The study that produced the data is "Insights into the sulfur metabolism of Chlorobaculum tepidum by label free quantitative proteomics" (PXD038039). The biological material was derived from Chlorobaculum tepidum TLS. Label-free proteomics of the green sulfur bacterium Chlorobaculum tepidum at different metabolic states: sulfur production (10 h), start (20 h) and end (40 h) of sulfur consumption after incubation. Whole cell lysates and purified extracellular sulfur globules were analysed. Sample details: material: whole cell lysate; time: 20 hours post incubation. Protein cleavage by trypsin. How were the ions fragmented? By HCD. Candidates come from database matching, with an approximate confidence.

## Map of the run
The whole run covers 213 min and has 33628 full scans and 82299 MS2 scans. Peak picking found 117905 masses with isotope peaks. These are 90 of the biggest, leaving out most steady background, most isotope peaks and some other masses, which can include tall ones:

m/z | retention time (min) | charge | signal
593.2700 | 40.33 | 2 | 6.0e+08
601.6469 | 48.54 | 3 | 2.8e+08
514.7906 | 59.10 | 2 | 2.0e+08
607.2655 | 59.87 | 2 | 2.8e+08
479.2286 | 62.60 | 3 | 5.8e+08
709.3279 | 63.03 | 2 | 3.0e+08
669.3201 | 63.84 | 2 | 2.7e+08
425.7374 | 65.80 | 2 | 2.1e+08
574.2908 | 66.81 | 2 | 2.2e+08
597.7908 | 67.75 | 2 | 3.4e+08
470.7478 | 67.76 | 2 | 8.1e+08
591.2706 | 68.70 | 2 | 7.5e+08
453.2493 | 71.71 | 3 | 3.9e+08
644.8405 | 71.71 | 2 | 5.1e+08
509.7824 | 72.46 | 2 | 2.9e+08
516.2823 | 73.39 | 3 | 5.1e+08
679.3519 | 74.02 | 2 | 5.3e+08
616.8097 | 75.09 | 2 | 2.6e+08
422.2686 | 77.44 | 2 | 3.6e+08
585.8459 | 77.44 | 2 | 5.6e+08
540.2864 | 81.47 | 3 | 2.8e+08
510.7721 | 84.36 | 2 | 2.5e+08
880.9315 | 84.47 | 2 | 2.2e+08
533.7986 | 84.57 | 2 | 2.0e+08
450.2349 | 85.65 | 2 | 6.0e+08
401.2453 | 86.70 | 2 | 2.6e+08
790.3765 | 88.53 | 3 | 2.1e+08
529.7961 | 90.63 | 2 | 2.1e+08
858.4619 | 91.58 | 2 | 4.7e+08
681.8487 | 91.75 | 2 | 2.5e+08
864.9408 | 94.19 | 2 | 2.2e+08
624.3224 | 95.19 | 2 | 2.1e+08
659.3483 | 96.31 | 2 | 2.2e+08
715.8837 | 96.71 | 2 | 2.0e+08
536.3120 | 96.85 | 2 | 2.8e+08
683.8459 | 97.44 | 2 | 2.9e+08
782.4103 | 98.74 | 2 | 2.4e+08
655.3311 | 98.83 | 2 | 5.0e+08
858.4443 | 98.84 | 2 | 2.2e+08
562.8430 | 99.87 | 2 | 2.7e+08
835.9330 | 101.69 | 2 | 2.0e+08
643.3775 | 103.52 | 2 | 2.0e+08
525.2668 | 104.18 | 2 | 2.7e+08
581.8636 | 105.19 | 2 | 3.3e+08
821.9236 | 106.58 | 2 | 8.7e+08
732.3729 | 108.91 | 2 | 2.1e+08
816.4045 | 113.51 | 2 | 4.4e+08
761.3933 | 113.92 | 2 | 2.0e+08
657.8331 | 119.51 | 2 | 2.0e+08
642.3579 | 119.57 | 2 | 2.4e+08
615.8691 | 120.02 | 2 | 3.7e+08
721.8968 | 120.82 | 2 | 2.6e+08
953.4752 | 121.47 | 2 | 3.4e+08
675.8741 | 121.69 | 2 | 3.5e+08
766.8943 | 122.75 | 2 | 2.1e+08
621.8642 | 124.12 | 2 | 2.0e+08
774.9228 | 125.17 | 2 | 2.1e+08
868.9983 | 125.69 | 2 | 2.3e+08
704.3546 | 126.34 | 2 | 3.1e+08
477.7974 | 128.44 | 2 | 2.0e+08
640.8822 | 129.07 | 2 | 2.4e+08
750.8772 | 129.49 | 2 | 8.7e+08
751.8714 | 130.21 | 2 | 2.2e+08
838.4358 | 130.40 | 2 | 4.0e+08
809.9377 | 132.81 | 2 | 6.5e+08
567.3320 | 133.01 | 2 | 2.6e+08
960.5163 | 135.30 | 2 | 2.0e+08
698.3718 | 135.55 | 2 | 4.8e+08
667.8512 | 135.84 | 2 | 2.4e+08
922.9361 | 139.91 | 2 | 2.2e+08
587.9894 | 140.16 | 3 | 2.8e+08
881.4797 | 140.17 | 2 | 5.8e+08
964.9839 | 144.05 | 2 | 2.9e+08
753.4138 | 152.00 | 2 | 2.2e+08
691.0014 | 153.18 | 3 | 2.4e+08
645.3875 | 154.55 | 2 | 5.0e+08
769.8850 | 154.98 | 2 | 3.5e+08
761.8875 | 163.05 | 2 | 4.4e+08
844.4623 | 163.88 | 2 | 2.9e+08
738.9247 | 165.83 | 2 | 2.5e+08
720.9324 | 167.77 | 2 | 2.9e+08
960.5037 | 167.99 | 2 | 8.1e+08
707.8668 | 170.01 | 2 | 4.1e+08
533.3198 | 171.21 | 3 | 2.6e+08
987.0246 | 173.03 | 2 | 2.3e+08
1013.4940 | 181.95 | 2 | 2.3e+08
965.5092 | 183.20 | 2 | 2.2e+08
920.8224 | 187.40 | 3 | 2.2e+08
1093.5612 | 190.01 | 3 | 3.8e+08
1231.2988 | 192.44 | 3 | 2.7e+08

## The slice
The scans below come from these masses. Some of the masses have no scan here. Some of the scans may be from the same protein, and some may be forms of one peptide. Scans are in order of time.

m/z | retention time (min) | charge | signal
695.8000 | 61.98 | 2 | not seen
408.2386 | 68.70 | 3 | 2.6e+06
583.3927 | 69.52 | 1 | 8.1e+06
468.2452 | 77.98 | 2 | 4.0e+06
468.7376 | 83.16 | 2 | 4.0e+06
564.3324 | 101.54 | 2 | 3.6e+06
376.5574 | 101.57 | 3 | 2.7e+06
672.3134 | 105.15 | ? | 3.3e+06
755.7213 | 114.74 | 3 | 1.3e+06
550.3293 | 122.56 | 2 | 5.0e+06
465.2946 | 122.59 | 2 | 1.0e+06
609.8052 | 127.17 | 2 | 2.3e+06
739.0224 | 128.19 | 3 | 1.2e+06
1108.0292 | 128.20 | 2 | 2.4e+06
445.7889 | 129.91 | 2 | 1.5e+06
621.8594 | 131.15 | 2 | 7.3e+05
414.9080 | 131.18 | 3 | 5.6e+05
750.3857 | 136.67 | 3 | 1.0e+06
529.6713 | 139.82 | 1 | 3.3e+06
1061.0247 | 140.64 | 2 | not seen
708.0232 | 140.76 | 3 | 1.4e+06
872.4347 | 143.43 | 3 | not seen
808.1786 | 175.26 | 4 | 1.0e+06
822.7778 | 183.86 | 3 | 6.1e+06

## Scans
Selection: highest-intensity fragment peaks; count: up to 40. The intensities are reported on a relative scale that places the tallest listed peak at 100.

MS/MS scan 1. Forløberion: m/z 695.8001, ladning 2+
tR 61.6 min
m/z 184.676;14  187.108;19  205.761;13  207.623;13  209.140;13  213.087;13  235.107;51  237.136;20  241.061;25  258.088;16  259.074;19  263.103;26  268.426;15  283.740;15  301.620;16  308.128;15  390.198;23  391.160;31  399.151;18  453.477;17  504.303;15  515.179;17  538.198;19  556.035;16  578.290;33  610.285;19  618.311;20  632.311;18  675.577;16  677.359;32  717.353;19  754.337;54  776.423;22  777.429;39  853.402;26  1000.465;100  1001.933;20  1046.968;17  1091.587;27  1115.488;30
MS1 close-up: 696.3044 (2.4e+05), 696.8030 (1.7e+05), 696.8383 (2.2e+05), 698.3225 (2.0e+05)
Top hit: DFQM[+15.9949]VGSGYNEK, almost certain, 99%
From: CRISPR-associated protein, CT1976 family (CT1976, Q8KB22)
Peak annotations: 390.198: y3, 610.285: y5, 754.337: y7, 853.402: y8, 263.103: b2, 391.160: b3, 538.198: b4, 235.107: a2

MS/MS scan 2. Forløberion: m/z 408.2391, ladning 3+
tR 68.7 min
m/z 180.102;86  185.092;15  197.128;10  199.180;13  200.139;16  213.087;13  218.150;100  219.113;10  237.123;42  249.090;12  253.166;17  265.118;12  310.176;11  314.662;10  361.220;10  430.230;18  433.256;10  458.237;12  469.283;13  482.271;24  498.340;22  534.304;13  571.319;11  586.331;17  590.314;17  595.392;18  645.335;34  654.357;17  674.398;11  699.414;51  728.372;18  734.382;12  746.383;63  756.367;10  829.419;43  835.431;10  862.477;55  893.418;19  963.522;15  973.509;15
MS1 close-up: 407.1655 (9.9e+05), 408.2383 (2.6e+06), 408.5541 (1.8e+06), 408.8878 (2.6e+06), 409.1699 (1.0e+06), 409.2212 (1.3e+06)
Top hit: ERGERPPLLR, highly likely, 90%
From: CRISPR-associated protein, CT1976 family (CT1976, Q8KB22)
Peak annotations: 498.340: y4, 595.392: y5, 469.283: y8^2, 314.662: b5^2
Further peaks fit a co-eluting peptide: IM[+15.9949]TYLRPDAK, charge 3, m/z 408.55; its peaks: 218.150: y2, 430.230: y4, 586.331: y5, 699.414: y6, 862.477: y7, 963.522: y8

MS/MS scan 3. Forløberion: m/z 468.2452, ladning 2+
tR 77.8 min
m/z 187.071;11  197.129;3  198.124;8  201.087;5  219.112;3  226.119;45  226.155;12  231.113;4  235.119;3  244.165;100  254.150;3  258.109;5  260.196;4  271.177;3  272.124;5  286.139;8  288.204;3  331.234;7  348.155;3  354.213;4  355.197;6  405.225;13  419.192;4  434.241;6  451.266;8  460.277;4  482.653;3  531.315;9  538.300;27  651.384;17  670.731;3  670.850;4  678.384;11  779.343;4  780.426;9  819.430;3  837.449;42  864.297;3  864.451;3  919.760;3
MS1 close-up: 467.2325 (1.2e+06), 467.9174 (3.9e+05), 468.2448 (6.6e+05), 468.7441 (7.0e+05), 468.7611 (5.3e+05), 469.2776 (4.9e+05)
Top hit: AGEFAEALK, highly likely, 90%
From: CRISPR-associated protein, CT1976 family (CT1976, Q8KB22)
Peak annotations: 260.196: y2, 331.234: y3, 460.277: y4, 531.315: y5, 678.384: y6, 864.451: y8, 258.109: b3
Further peaks fit a co-eluting peptide: VGEISYIR, charge 2, m/z 468.76; its peaks: 286.139: b3, 288.204: y2, 451.266: y3, 538.300: y4, 651.384: y5, 780.426: y6, 837.449: y7

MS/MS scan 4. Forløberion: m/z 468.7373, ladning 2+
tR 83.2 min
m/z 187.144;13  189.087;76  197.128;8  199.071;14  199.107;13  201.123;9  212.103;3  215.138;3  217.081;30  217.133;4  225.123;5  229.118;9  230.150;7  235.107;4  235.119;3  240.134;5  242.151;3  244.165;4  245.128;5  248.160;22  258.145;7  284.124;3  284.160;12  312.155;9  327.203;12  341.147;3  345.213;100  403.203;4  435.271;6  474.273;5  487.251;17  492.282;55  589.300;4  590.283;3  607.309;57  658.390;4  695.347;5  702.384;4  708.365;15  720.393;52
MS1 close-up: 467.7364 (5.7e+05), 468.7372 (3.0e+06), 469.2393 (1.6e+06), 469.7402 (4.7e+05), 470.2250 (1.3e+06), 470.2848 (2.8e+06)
Top hit: DTLDFPTK, almost certain, 99%
From: CRISPR-associated protein, CT1976 family (CT1976, Q8KB22)
Peak annotations: 248.160: y2, 345.213: y3, 492.282: y4, 607.309: y5, 720.393: y6, 217.081: b2, 230.150: y2-H2O, 327.203: y3-H2O, 474.273: y4-H2O, 589.300: y5-H2O, 590.283: y5-NH3, 702.384: y6-H2O, 199.071: b2-H2O, 312.155: b3-H2O, 189.087: a2, 187.144: internal TL-CO, 197.128: internal TL-H2O, 199.107: internal PT, 201.123: internal LD-CO, 215.138: internal TL, 217.133: internal FP-CO, 229.118: internal LD, 245.128: internal FP

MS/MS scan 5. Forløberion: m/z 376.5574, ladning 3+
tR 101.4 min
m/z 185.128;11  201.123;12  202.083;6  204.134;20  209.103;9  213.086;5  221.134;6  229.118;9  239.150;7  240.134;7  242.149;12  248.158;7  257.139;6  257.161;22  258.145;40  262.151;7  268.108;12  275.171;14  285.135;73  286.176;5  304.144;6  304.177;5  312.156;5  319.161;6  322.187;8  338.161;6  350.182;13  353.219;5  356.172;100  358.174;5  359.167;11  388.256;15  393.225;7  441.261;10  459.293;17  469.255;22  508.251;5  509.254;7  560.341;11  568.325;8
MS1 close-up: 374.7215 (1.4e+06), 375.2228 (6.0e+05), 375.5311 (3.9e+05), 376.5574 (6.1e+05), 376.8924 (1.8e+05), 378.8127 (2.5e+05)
Top hit: FHALVTALQK, almost certain, 99%
From: Bacteriochlorophyll synthase, 23 kDa subunit (bchJ, H2VFJ8)
Peak annotations: 275.171: y2, 388.256: y3, 459.293: y4, 560.341: y5, 285.135: b2, 356.172: b3, 469.255: b4, 568.325: b5, 257.161: y2-H2O, 258.145: y2-NH3, 338.161: b3-H2O, 257.139: a2, 441.261: a4, 185.128: internal AL, 201.123: internal VT, 209.103: internal HA, 242.149: internal LQ, 286.176: internal TAL, 322.187: internal HAL

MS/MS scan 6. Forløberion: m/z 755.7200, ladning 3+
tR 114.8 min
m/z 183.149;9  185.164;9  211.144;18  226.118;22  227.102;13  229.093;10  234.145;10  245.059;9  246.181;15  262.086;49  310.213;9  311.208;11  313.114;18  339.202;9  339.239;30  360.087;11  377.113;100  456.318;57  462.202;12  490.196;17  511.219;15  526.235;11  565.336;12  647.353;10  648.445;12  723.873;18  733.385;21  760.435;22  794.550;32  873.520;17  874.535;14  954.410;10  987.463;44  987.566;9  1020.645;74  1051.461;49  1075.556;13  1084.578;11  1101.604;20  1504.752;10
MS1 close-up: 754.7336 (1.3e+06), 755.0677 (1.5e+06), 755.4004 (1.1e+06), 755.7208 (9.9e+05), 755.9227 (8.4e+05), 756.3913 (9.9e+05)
Top hit: KIGQGYLINNLPSEM[+15.9949]VEESK, highly likely, 90%
From: Bacteriochlorophyll synthase, 23 kDa subunit (bchJ, H2VFJ8)
Peak annotations: 234.145: y2, 954.410: y8, 1051.461: y9, 526.235: y9^2, 647.353: b6, 760.435: b7, 873.520: b8, 987.566: b9, 1101.604: b10, 987.463: y9-CH4SO, 1084.578: b10-NH3

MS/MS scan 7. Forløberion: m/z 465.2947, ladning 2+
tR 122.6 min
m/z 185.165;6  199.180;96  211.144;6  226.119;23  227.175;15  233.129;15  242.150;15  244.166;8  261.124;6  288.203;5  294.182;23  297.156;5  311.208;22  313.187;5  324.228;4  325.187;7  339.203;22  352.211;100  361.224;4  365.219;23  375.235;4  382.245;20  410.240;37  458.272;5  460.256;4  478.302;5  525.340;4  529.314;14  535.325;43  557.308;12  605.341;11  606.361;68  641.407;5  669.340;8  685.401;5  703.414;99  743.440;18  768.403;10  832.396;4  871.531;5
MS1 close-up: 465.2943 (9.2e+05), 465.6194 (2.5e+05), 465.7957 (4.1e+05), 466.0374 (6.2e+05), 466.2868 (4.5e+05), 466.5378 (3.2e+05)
Top hit: LLPAGLAFK, almost certain, 99%
From: Bacteriochlorophyll synthase, 23 kDa subunit (bchJ, H2VFJ8)
Peak annotations: 294.182: y2, 365.219: y3, 478.302: y4, 535.325: y5, 606.361: y6, 703.414: y7, 352.211: y7^2, 227.175: b2, 324.228: b3, 199.180: a2, 211.144: internal LP, 226.119: internal PAG, 242.150: internal AGL, 313.187: internal AGLA, 339.203: internal LPAG, 410.240: internal PAGLA, 557.308: internal PAGLAF

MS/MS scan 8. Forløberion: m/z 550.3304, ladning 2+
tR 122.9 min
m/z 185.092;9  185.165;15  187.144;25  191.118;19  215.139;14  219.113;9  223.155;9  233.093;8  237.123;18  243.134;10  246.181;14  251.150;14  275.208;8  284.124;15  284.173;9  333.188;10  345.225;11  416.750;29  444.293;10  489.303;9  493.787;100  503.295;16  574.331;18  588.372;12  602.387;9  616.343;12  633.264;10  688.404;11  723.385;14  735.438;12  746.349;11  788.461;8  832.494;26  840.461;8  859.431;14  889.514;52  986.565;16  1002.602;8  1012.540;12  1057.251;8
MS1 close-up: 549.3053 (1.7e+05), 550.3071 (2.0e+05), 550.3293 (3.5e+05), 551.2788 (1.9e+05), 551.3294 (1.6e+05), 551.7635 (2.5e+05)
Top hit: IPGPFQTIVK, almost certain, 99%
From: Bacteriochlorophyll synthase, 23 kDa subunit (bchJ, H2VFJ8)
Peak annotations: 246.181: y2, 588.372: y5, 735.438: y6, 832.494: y7, 416.750: y7^2, 889.514: y8, 986.565: y9, 493.787: y9^2, 723.385: b7-H2O, 187.144: internal TI-CO, 215.139: internal TI

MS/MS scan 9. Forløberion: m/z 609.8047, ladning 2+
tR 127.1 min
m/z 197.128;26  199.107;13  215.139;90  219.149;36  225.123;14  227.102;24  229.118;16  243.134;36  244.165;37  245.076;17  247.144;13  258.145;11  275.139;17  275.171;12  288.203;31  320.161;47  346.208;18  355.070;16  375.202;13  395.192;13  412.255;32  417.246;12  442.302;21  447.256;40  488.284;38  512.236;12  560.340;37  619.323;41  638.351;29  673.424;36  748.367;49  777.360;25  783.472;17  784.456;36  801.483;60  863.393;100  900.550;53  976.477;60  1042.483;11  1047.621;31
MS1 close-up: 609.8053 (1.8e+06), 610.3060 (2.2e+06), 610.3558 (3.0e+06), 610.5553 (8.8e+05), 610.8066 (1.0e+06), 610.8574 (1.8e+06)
Top hit: ELLDEMAELR, almost certain, 99%
From: CRISPR-associated protein, CT1976 family (CT1976, Q8KB22)
Peak annotations: 288.203: y2, 417.246: y3, 488.284: y4, 619.323: y5, 748.367: y6, 863.393: y7, 976.477: y8, 243.134: b2, 225.123: b2-H2O, 215.139: a2
Further peaks fit a co-eluting peptide: TAFVQLLTAQK, charge 2, m/z 610.36; its peaks: 275.171: y2, 320.161: b3, 346.208: y3, 447.256: y4, 560.340: y5, 673.424: y6, 801.483: y7, 900.550: y8, 1047.621: y9

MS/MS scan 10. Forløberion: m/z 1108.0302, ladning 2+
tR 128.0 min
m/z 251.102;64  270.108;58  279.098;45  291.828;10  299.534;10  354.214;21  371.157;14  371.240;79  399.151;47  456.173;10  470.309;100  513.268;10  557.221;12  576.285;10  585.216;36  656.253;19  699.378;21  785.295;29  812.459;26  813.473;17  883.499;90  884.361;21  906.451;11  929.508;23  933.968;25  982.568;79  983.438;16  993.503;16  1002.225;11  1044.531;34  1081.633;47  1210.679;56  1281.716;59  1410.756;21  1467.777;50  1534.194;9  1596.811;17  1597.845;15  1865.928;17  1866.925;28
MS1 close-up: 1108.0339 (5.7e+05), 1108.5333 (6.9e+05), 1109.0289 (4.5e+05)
Top hit: DYAPGDEGEAEVVALNDVPVR, almost certain, 99%
From: CRISPR-associated protein, CT1976 family (CT1976, Q8KB22)
Peak annotations: 371.240: y3, 470.309: y4, 699.378: y6, 812.459: y7, 883.499: y8, 982.568: y9, 1081.633: y10, 1210.679: y11, 1281.716: y12, 1410.756: y13, 1467.777: y14, 1596.811: y15, 1865.928: y18, 279.098: b2, 354.214: y3-NH3, 251.102: a2, 270.108: internal PGD, 399.151: internal PGDE, 456.173: internal PGDEG, 585.216: internal PGDEGE, 1866.925: y18 13C

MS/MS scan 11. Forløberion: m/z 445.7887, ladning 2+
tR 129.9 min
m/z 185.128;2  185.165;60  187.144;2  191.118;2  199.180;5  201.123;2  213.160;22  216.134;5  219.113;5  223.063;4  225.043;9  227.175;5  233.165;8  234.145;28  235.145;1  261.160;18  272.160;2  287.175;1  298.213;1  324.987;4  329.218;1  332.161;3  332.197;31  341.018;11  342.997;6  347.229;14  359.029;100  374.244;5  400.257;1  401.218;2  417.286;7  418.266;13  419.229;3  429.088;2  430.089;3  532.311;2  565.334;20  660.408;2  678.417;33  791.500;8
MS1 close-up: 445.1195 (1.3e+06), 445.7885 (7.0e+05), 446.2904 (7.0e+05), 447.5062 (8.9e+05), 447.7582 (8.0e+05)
Top hit: VLLFAISK, almost certain, 99%
From: Bacteriochlorophyll synthase, 23 kDa subunit (bchJ, H2VFJ8)
Peak annotations: 234.145: y2, 347.229: y3, 418.266: y4, 565.334: y5, 678.417: y6, 791.500: y7, 213.160: b2, 216.134: y2-H2O, 329.218: y3-H2O, 400.257: y4-H2O, 201.123: y4-NH3^2, 660.408: y6-H2O, 185.165: a2, 185.128: internal AI, 191.118: internal FA-CO, 199.180: internal LL-CO, 219.113: internal FA, 227.175: internal LL, 233.165: internal LF-CO, 261.160: internal LF, 272.160: internal AIS, 332.197: internal LFA, 374.244: internal LLF, 419.229: internal FAIS

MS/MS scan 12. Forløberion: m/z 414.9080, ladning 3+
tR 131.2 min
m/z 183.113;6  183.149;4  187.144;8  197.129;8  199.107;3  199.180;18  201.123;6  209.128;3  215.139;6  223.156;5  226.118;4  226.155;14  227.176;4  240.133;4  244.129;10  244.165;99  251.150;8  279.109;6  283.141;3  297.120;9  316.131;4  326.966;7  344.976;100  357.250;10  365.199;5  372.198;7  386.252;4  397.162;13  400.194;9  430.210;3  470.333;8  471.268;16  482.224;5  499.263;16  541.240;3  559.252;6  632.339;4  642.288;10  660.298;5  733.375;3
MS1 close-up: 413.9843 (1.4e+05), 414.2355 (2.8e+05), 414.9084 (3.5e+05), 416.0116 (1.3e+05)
Top hit: DKWETLLIPK, almost certain, 99%
From: CRISPR-associated protein, CT1976 family (CT1976, Q8KB22)
Peak annotations: 244.165: y2, 357.250: y3, 470.333: y4, 244.129: b2, 430.210: b3, 559.252: b4, 660.298: b5, 226.155: y2-H2O, 226.118: b2-H2O, 541.240: b4-H2O, 642.288: b5-H2O

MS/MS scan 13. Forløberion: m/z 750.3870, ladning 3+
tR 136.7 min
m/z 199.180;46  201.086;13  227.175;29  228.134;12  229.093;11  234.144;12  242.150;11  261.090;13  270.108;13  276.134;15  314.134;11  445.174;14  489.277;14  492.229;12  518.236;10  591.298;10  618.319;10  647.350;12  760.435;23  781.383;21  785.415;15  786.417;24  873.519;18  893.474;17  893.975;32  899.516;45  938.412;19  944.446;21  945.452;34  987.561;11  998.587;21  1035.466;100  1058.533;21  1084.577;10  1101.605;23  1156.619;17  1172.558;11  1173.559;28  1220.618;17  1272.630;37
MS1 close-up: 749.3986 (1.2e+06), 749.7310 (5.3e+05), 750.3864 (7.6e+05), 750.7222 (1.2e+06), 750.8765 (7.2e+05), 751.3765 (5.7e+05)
Relative to scan 6, the neutral mass is about 16.00 Da lighter. The peaks in common include that scan's b6, b7, b8, b9, b10 and y2. Moved by the same mass, divided by the ion's charge: that scan's y8 to 938.412, y9 to 1035.466, y9^2 to 518.236.
Top hit: KIGQGYLINNLPSEMVEESK, almost certain, 99%
From: Bacteriochlorophyll synthase, 23 kDa subunit (bchJ, H2VFJ8)
Peak annotations: 234.144: y2, 492.229: y4, 591.298: y5, 938.412: y8, 1035.466: y9, 518.236: y9^2, 647.350: b6, 760.435: b7, 873.519: b8, 987.561: b9, 1101.605: b10, 1084.577: b10-NH3, 314.134: internal PSE, 445.174: internal PSEM
Further peaks fit a co-eluting peptide: LIVDLYYEGGLSR, charge 2, m/z 749.40; its peaks: 227.175: b2, 489.277: y5, 618.319: y6, 781.383: y7, 944.446: y8, 1172.558: y10

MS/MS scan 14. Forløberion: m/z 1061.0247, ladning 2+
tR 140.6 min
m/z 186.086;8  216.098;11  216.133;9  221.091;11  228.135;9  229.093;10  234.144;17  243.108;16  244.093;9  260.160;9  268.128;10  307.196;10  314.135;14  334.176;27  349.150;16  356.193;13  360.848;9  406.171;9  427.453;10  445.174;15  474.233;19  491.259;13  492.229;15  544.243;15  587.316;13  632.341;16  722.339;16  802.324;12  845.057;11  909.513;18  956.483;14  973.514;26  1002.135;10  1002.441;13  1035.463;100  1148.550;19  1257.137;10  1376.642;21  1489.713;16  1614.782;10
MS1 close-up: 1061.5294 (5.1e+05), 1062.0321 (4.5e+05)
Compared with scan 13, the neutral mass is about 128.10 Da lighter. Recurring here: that scan's y2, y4 and y9. Shifted by that mass: scan 13's b7 to 632.341 (b6 here), b10 to 973.514 (b9 here).
Top hit: IGQGYLINNLPSEMVEESK, highly likely, 90%
From: Bacteriochlorophyll synthase, 23 kDa subunit (bchJ, H2VFJ8)
Peak annotations: 234.144: y2, 492.229: y4, 722.339: y6, 1035.463: y9, 1148.550: y10, 1376.642: y12, 1489.713: y13, 356.193: b4, 632.341: b6, 973.514: b9, 216.133: y2-H2O, 956.483: b9-NH3, 186.086: internal GQ, 221.091: internal GY, 228.135: internal IN, 229.093: internal NN, 243.108: internal GQG, 314.135: internal PSE, 334.176: internal GYL, 349.150: internal QGY, 406.171: internal GQGY, 445.174: internal PSEM, 544.243: internal PSEMV

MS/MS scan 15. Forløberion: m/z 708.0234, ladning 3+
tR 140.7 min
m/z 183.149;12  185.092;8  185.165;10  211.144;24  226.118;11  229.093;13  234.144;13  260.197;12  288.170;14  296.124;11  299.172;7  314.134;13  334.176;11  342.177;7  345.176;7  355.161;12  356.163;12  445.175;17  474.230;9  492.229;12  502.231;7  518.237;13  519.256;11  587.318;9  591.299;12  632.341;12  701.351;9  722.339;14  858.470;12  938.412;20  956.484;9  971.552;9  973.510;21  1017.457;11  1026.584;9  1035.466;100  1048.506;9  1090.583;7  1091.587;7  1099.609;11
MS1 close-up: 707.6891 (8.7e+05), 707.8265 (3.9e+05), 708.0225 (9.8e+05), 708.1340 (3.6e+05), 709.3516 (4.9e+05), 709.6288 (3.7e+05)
Top hit: IGQGYLINNLPSEMVEESK with an M+1 precursor, almost certain, 99%
From: Bacteriochlorophyll synthase, 23 kDa subunit (bchJ, H2VFJ8)
Peak annotations: 234.144: y2, 492.229: y4, 591.299: y5, 722.339: y6, 938.412: y8, 1035.466: y9, 518.237: y9^2, 299.172: b3, 519.256: b5, 632.341: b6, 973.510: b9, 345.176: y3-H2O, 1017.457: y9-H2O, 502.231: b5-NH3, 956.484: b9-NH3, 183.149: internal LP-CO, 185.092: internal PS, 211.144: internal LP, 229.093: internal NN, 296.124: internal PSE-H2O, 314.134: internal PSE, 334.176: internal GYL, 342.177: internal INN, 445.175: internal PSEM

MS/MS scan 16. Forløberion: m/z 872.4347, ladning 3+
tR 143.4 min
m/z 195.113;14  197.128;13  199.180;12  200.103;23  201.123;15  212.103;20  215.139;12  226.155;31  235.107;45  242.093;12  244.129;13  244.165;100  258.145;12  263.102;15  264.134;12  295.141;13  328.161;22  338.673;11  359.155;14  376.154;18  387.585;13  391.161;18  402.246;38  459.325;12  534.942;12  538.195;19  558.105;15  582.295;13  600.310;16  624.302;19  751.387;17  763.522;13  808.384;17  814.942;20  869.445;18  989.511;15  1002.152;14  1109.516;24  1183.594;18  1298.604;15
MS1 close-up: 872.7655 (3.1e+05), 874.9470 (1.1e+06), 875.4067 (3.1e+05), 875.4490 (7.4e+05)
Top hit: DFQM[+15.9949]VGSGYNEKDKWETLLIPK with an M+1 precursor, about even, 60%
From: CRISPR-associated protein, CT1976 family (CT1976, Q8KB22), if the peptide is right
Peak annotations: 244.165: y2, 989.511: y17^2, 263.102: b2, 391.161: b3, 538.195: b4, 226.155: y2-H2O, 235.107: a2, 244.129: internal VGS

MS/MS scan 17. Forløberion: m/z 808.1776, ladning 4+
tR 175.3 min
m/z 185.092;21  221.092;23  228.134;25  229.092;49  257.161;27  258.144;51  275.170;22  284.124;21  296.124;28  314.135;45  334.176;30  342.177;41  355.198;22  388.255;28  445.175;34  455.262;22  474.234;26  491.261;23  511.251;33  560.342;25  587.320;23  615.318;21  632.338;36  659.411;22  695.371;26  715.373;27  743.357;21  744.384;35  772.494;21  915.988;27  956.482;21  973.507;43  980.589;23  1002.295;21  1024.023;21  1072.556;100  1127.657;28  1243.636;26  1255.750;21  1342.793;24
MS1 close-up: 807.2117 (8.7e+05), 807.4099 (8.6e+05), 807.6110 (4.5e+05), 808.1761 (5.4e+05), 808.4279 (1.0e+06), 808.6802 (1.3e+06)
Relative to scan 14, the neutral mass is about 1108.65 Da heavier. The peaks in common include that scan's b6 and b9. Moved by the same mass: scan 14's y2 to 1342.793 (y12 here).
Top hit: IGQGYLINNLPSEMVEESKFHALVTALQK, almost certain, 99%
From: Bacteriochlorophyll synthase, 23 kDa subunit (bchJ, H2VFJ8)
Peak annotations: 275.170: y2, 388.255: y3, 560.342: y5, 659.411: y6, 772.494: y7, 980.589: y9, 1127.657: y10, 1255.750: y11, 1342.793: y12, 915.988: y16^2, 1024.023: y18^2, 1072.556: y19^2, 715.373: y19^3, 632.338: b6, 973.507: b9, 257.161: y2-H2O, 258.144: y2-NH3, 615.318: b6-NH3, 956.482: b9-NH3, 185.092: internal PS, 221.092: internal GY, 228.134: internal IN, 229.092: internal NN, 296.124: internal PSE-H2O, 314.135: internal PSE, 334.176: internal GYL, 342.177: internal INN, 445.175: internal PSEM, 455.262: internal LINN

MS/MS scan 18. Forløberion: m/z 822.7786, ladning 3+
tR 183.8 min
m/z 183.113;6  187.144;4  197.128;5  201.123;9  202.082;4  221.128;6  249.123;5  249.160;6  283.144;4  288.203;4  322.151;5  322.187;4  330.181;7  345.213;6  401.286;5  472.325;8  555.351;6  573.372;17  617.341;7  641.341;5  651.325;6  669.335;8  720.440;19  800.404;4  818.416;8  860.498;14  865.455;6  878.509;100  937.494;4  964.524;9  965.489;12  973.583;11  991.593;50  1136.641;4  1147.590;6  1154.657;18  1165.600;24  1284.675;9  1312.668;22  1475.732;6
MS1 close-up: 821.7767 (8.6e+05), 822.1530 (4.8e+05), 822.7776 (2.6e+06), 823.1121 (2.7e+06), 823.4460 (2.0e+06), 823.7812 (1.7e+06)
Top hit: VTFPSHPVVSNFYLGTFTALLR, almost certain, 99%
From: Bacteriochlorophyll synthase, 23 kDa subunit (bchJ, H2VFJ8)
Peak annotations: 288.203: y2, 401.286: y3, 472.325: y4, 573.372: y5, 720.440: y6, 878.509: y8, 991.593: y9, 1154.657: y10, 201.123: b2, 669.335: b6, 865.455: b8, 964.524: b9, 1165.600: b11, 1312.668: b12, 1475.732: b13, 860.498: y8-H2O, 973.583: y9-H2O, 1136.641: y10-H2O, 183.113: b2-H2O, 330.181: b3-H2O, 651.325: b6-H2O, 1147.590: b11-H2O, 641.341: a6, 1284.675: a12, 197.128: internal PV, 202.082: internal SN, 221.128: internal TF-CO, 249.123: internal TF, 322.151: internal PSH, 617.341: internal PSHPVV

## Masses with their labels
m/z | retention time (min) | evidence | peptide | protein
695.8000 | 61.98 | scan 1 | DFQM[+15.9949]VGSGYNEK | CRISPR-associated protein, CT1976 family (Q8KB22)
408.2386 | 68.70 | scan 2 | ERGERPPLLR | CRISPR-associated protein, CT1976 family (Q8KB22)
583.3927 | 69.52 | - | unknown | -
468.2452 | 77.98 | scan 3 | AGEFAEALK | CRISPR-associated protein, CT1976 family (Q8KB22)
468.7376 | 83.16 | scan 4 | DTLDFPTK | CRISPR-associated protein, CT1976 family (Q8KB22)
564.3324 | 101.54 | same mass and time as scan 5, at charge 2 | FHALVTALQK | bchJ
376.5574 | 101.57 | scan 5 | FHALVTALQK | bchJ
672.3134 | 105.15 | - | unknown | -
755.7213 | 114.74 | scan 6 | KIGQGYLINNLPSEM[+15.9949]VEESK | bchJ
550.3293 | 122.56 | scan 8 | IPGPFQTIVK | bchJ
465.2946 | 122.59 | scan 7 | LLPAGLAFK | bchJ
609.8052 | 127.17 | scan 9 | ELLDEMAELR | CRISPR-associated protein, CT1976 family (Q8KB22)
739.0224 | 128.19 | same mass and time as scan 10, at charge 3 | DYAPGDEGEAEVVALNDVPVR | CRISPR-associated protein, CT1976 family (Q8KB22)
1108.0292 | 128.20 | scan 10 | DYAPGDEGEAEVVALNDVPVR | CRISPR-associated protein, CT1976 family (Q8KB22)
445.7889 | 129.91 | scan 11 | VLLFAISK | bchJ
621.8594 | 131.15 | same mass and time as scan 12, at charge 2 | DKWETLLIPK | CRISPR-associated protein, CT1976 family (Q8KB22)
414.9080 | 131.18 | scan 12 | DKWETLLIPK | CRISPR-associated protein, CT1976 family (Q8KB22)
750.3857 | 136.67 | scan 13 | KIGQGYLINNLPSEMVEESK | bchJ
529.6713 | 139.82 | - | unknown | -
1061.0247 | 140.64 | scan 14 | IGQGYLINNLPSEMVEESK | bchJ
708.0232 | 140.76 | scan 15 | IGQGYLINNLPSEMVEESK with an M+1 precursor | bchJ
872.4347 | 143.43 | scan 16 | DFQM[+15.9949]VGSGYNEKDKWETLLIPK with an M+1 precursor (uncertain) | CRISPR-associated protein, CT1976 family (Q8KB22), if the peptide is right
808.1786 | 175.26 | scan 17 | IGQGYLINNLPSEMVEESKFHALVTALQK | bchJ
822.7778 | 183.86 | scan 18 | VTFPSHPVVSNFYLGTFTALLR | bchJ

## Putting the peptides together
- Scans 1, 2, 3, 4, 9, 10 and 12: 7 peptides of CRISPR-associated protein, CT1976 family (CT1976, Q8KB22). These scans cover residues 27-34, 53-62, 71-102, 138-146 and 197-217 of its 238 residues. Scan 16 may belong here too.
- Scans 5, 6, 7, 8, 11, 13, 14, 15, 17 and 18: 8 peptides of Bacteriochlorophyll synthase, 23 kDa subunit (bchJ, H2VFJ8). These scans cover residues 35-64, 91-117 and 142-163 of its 191 residues.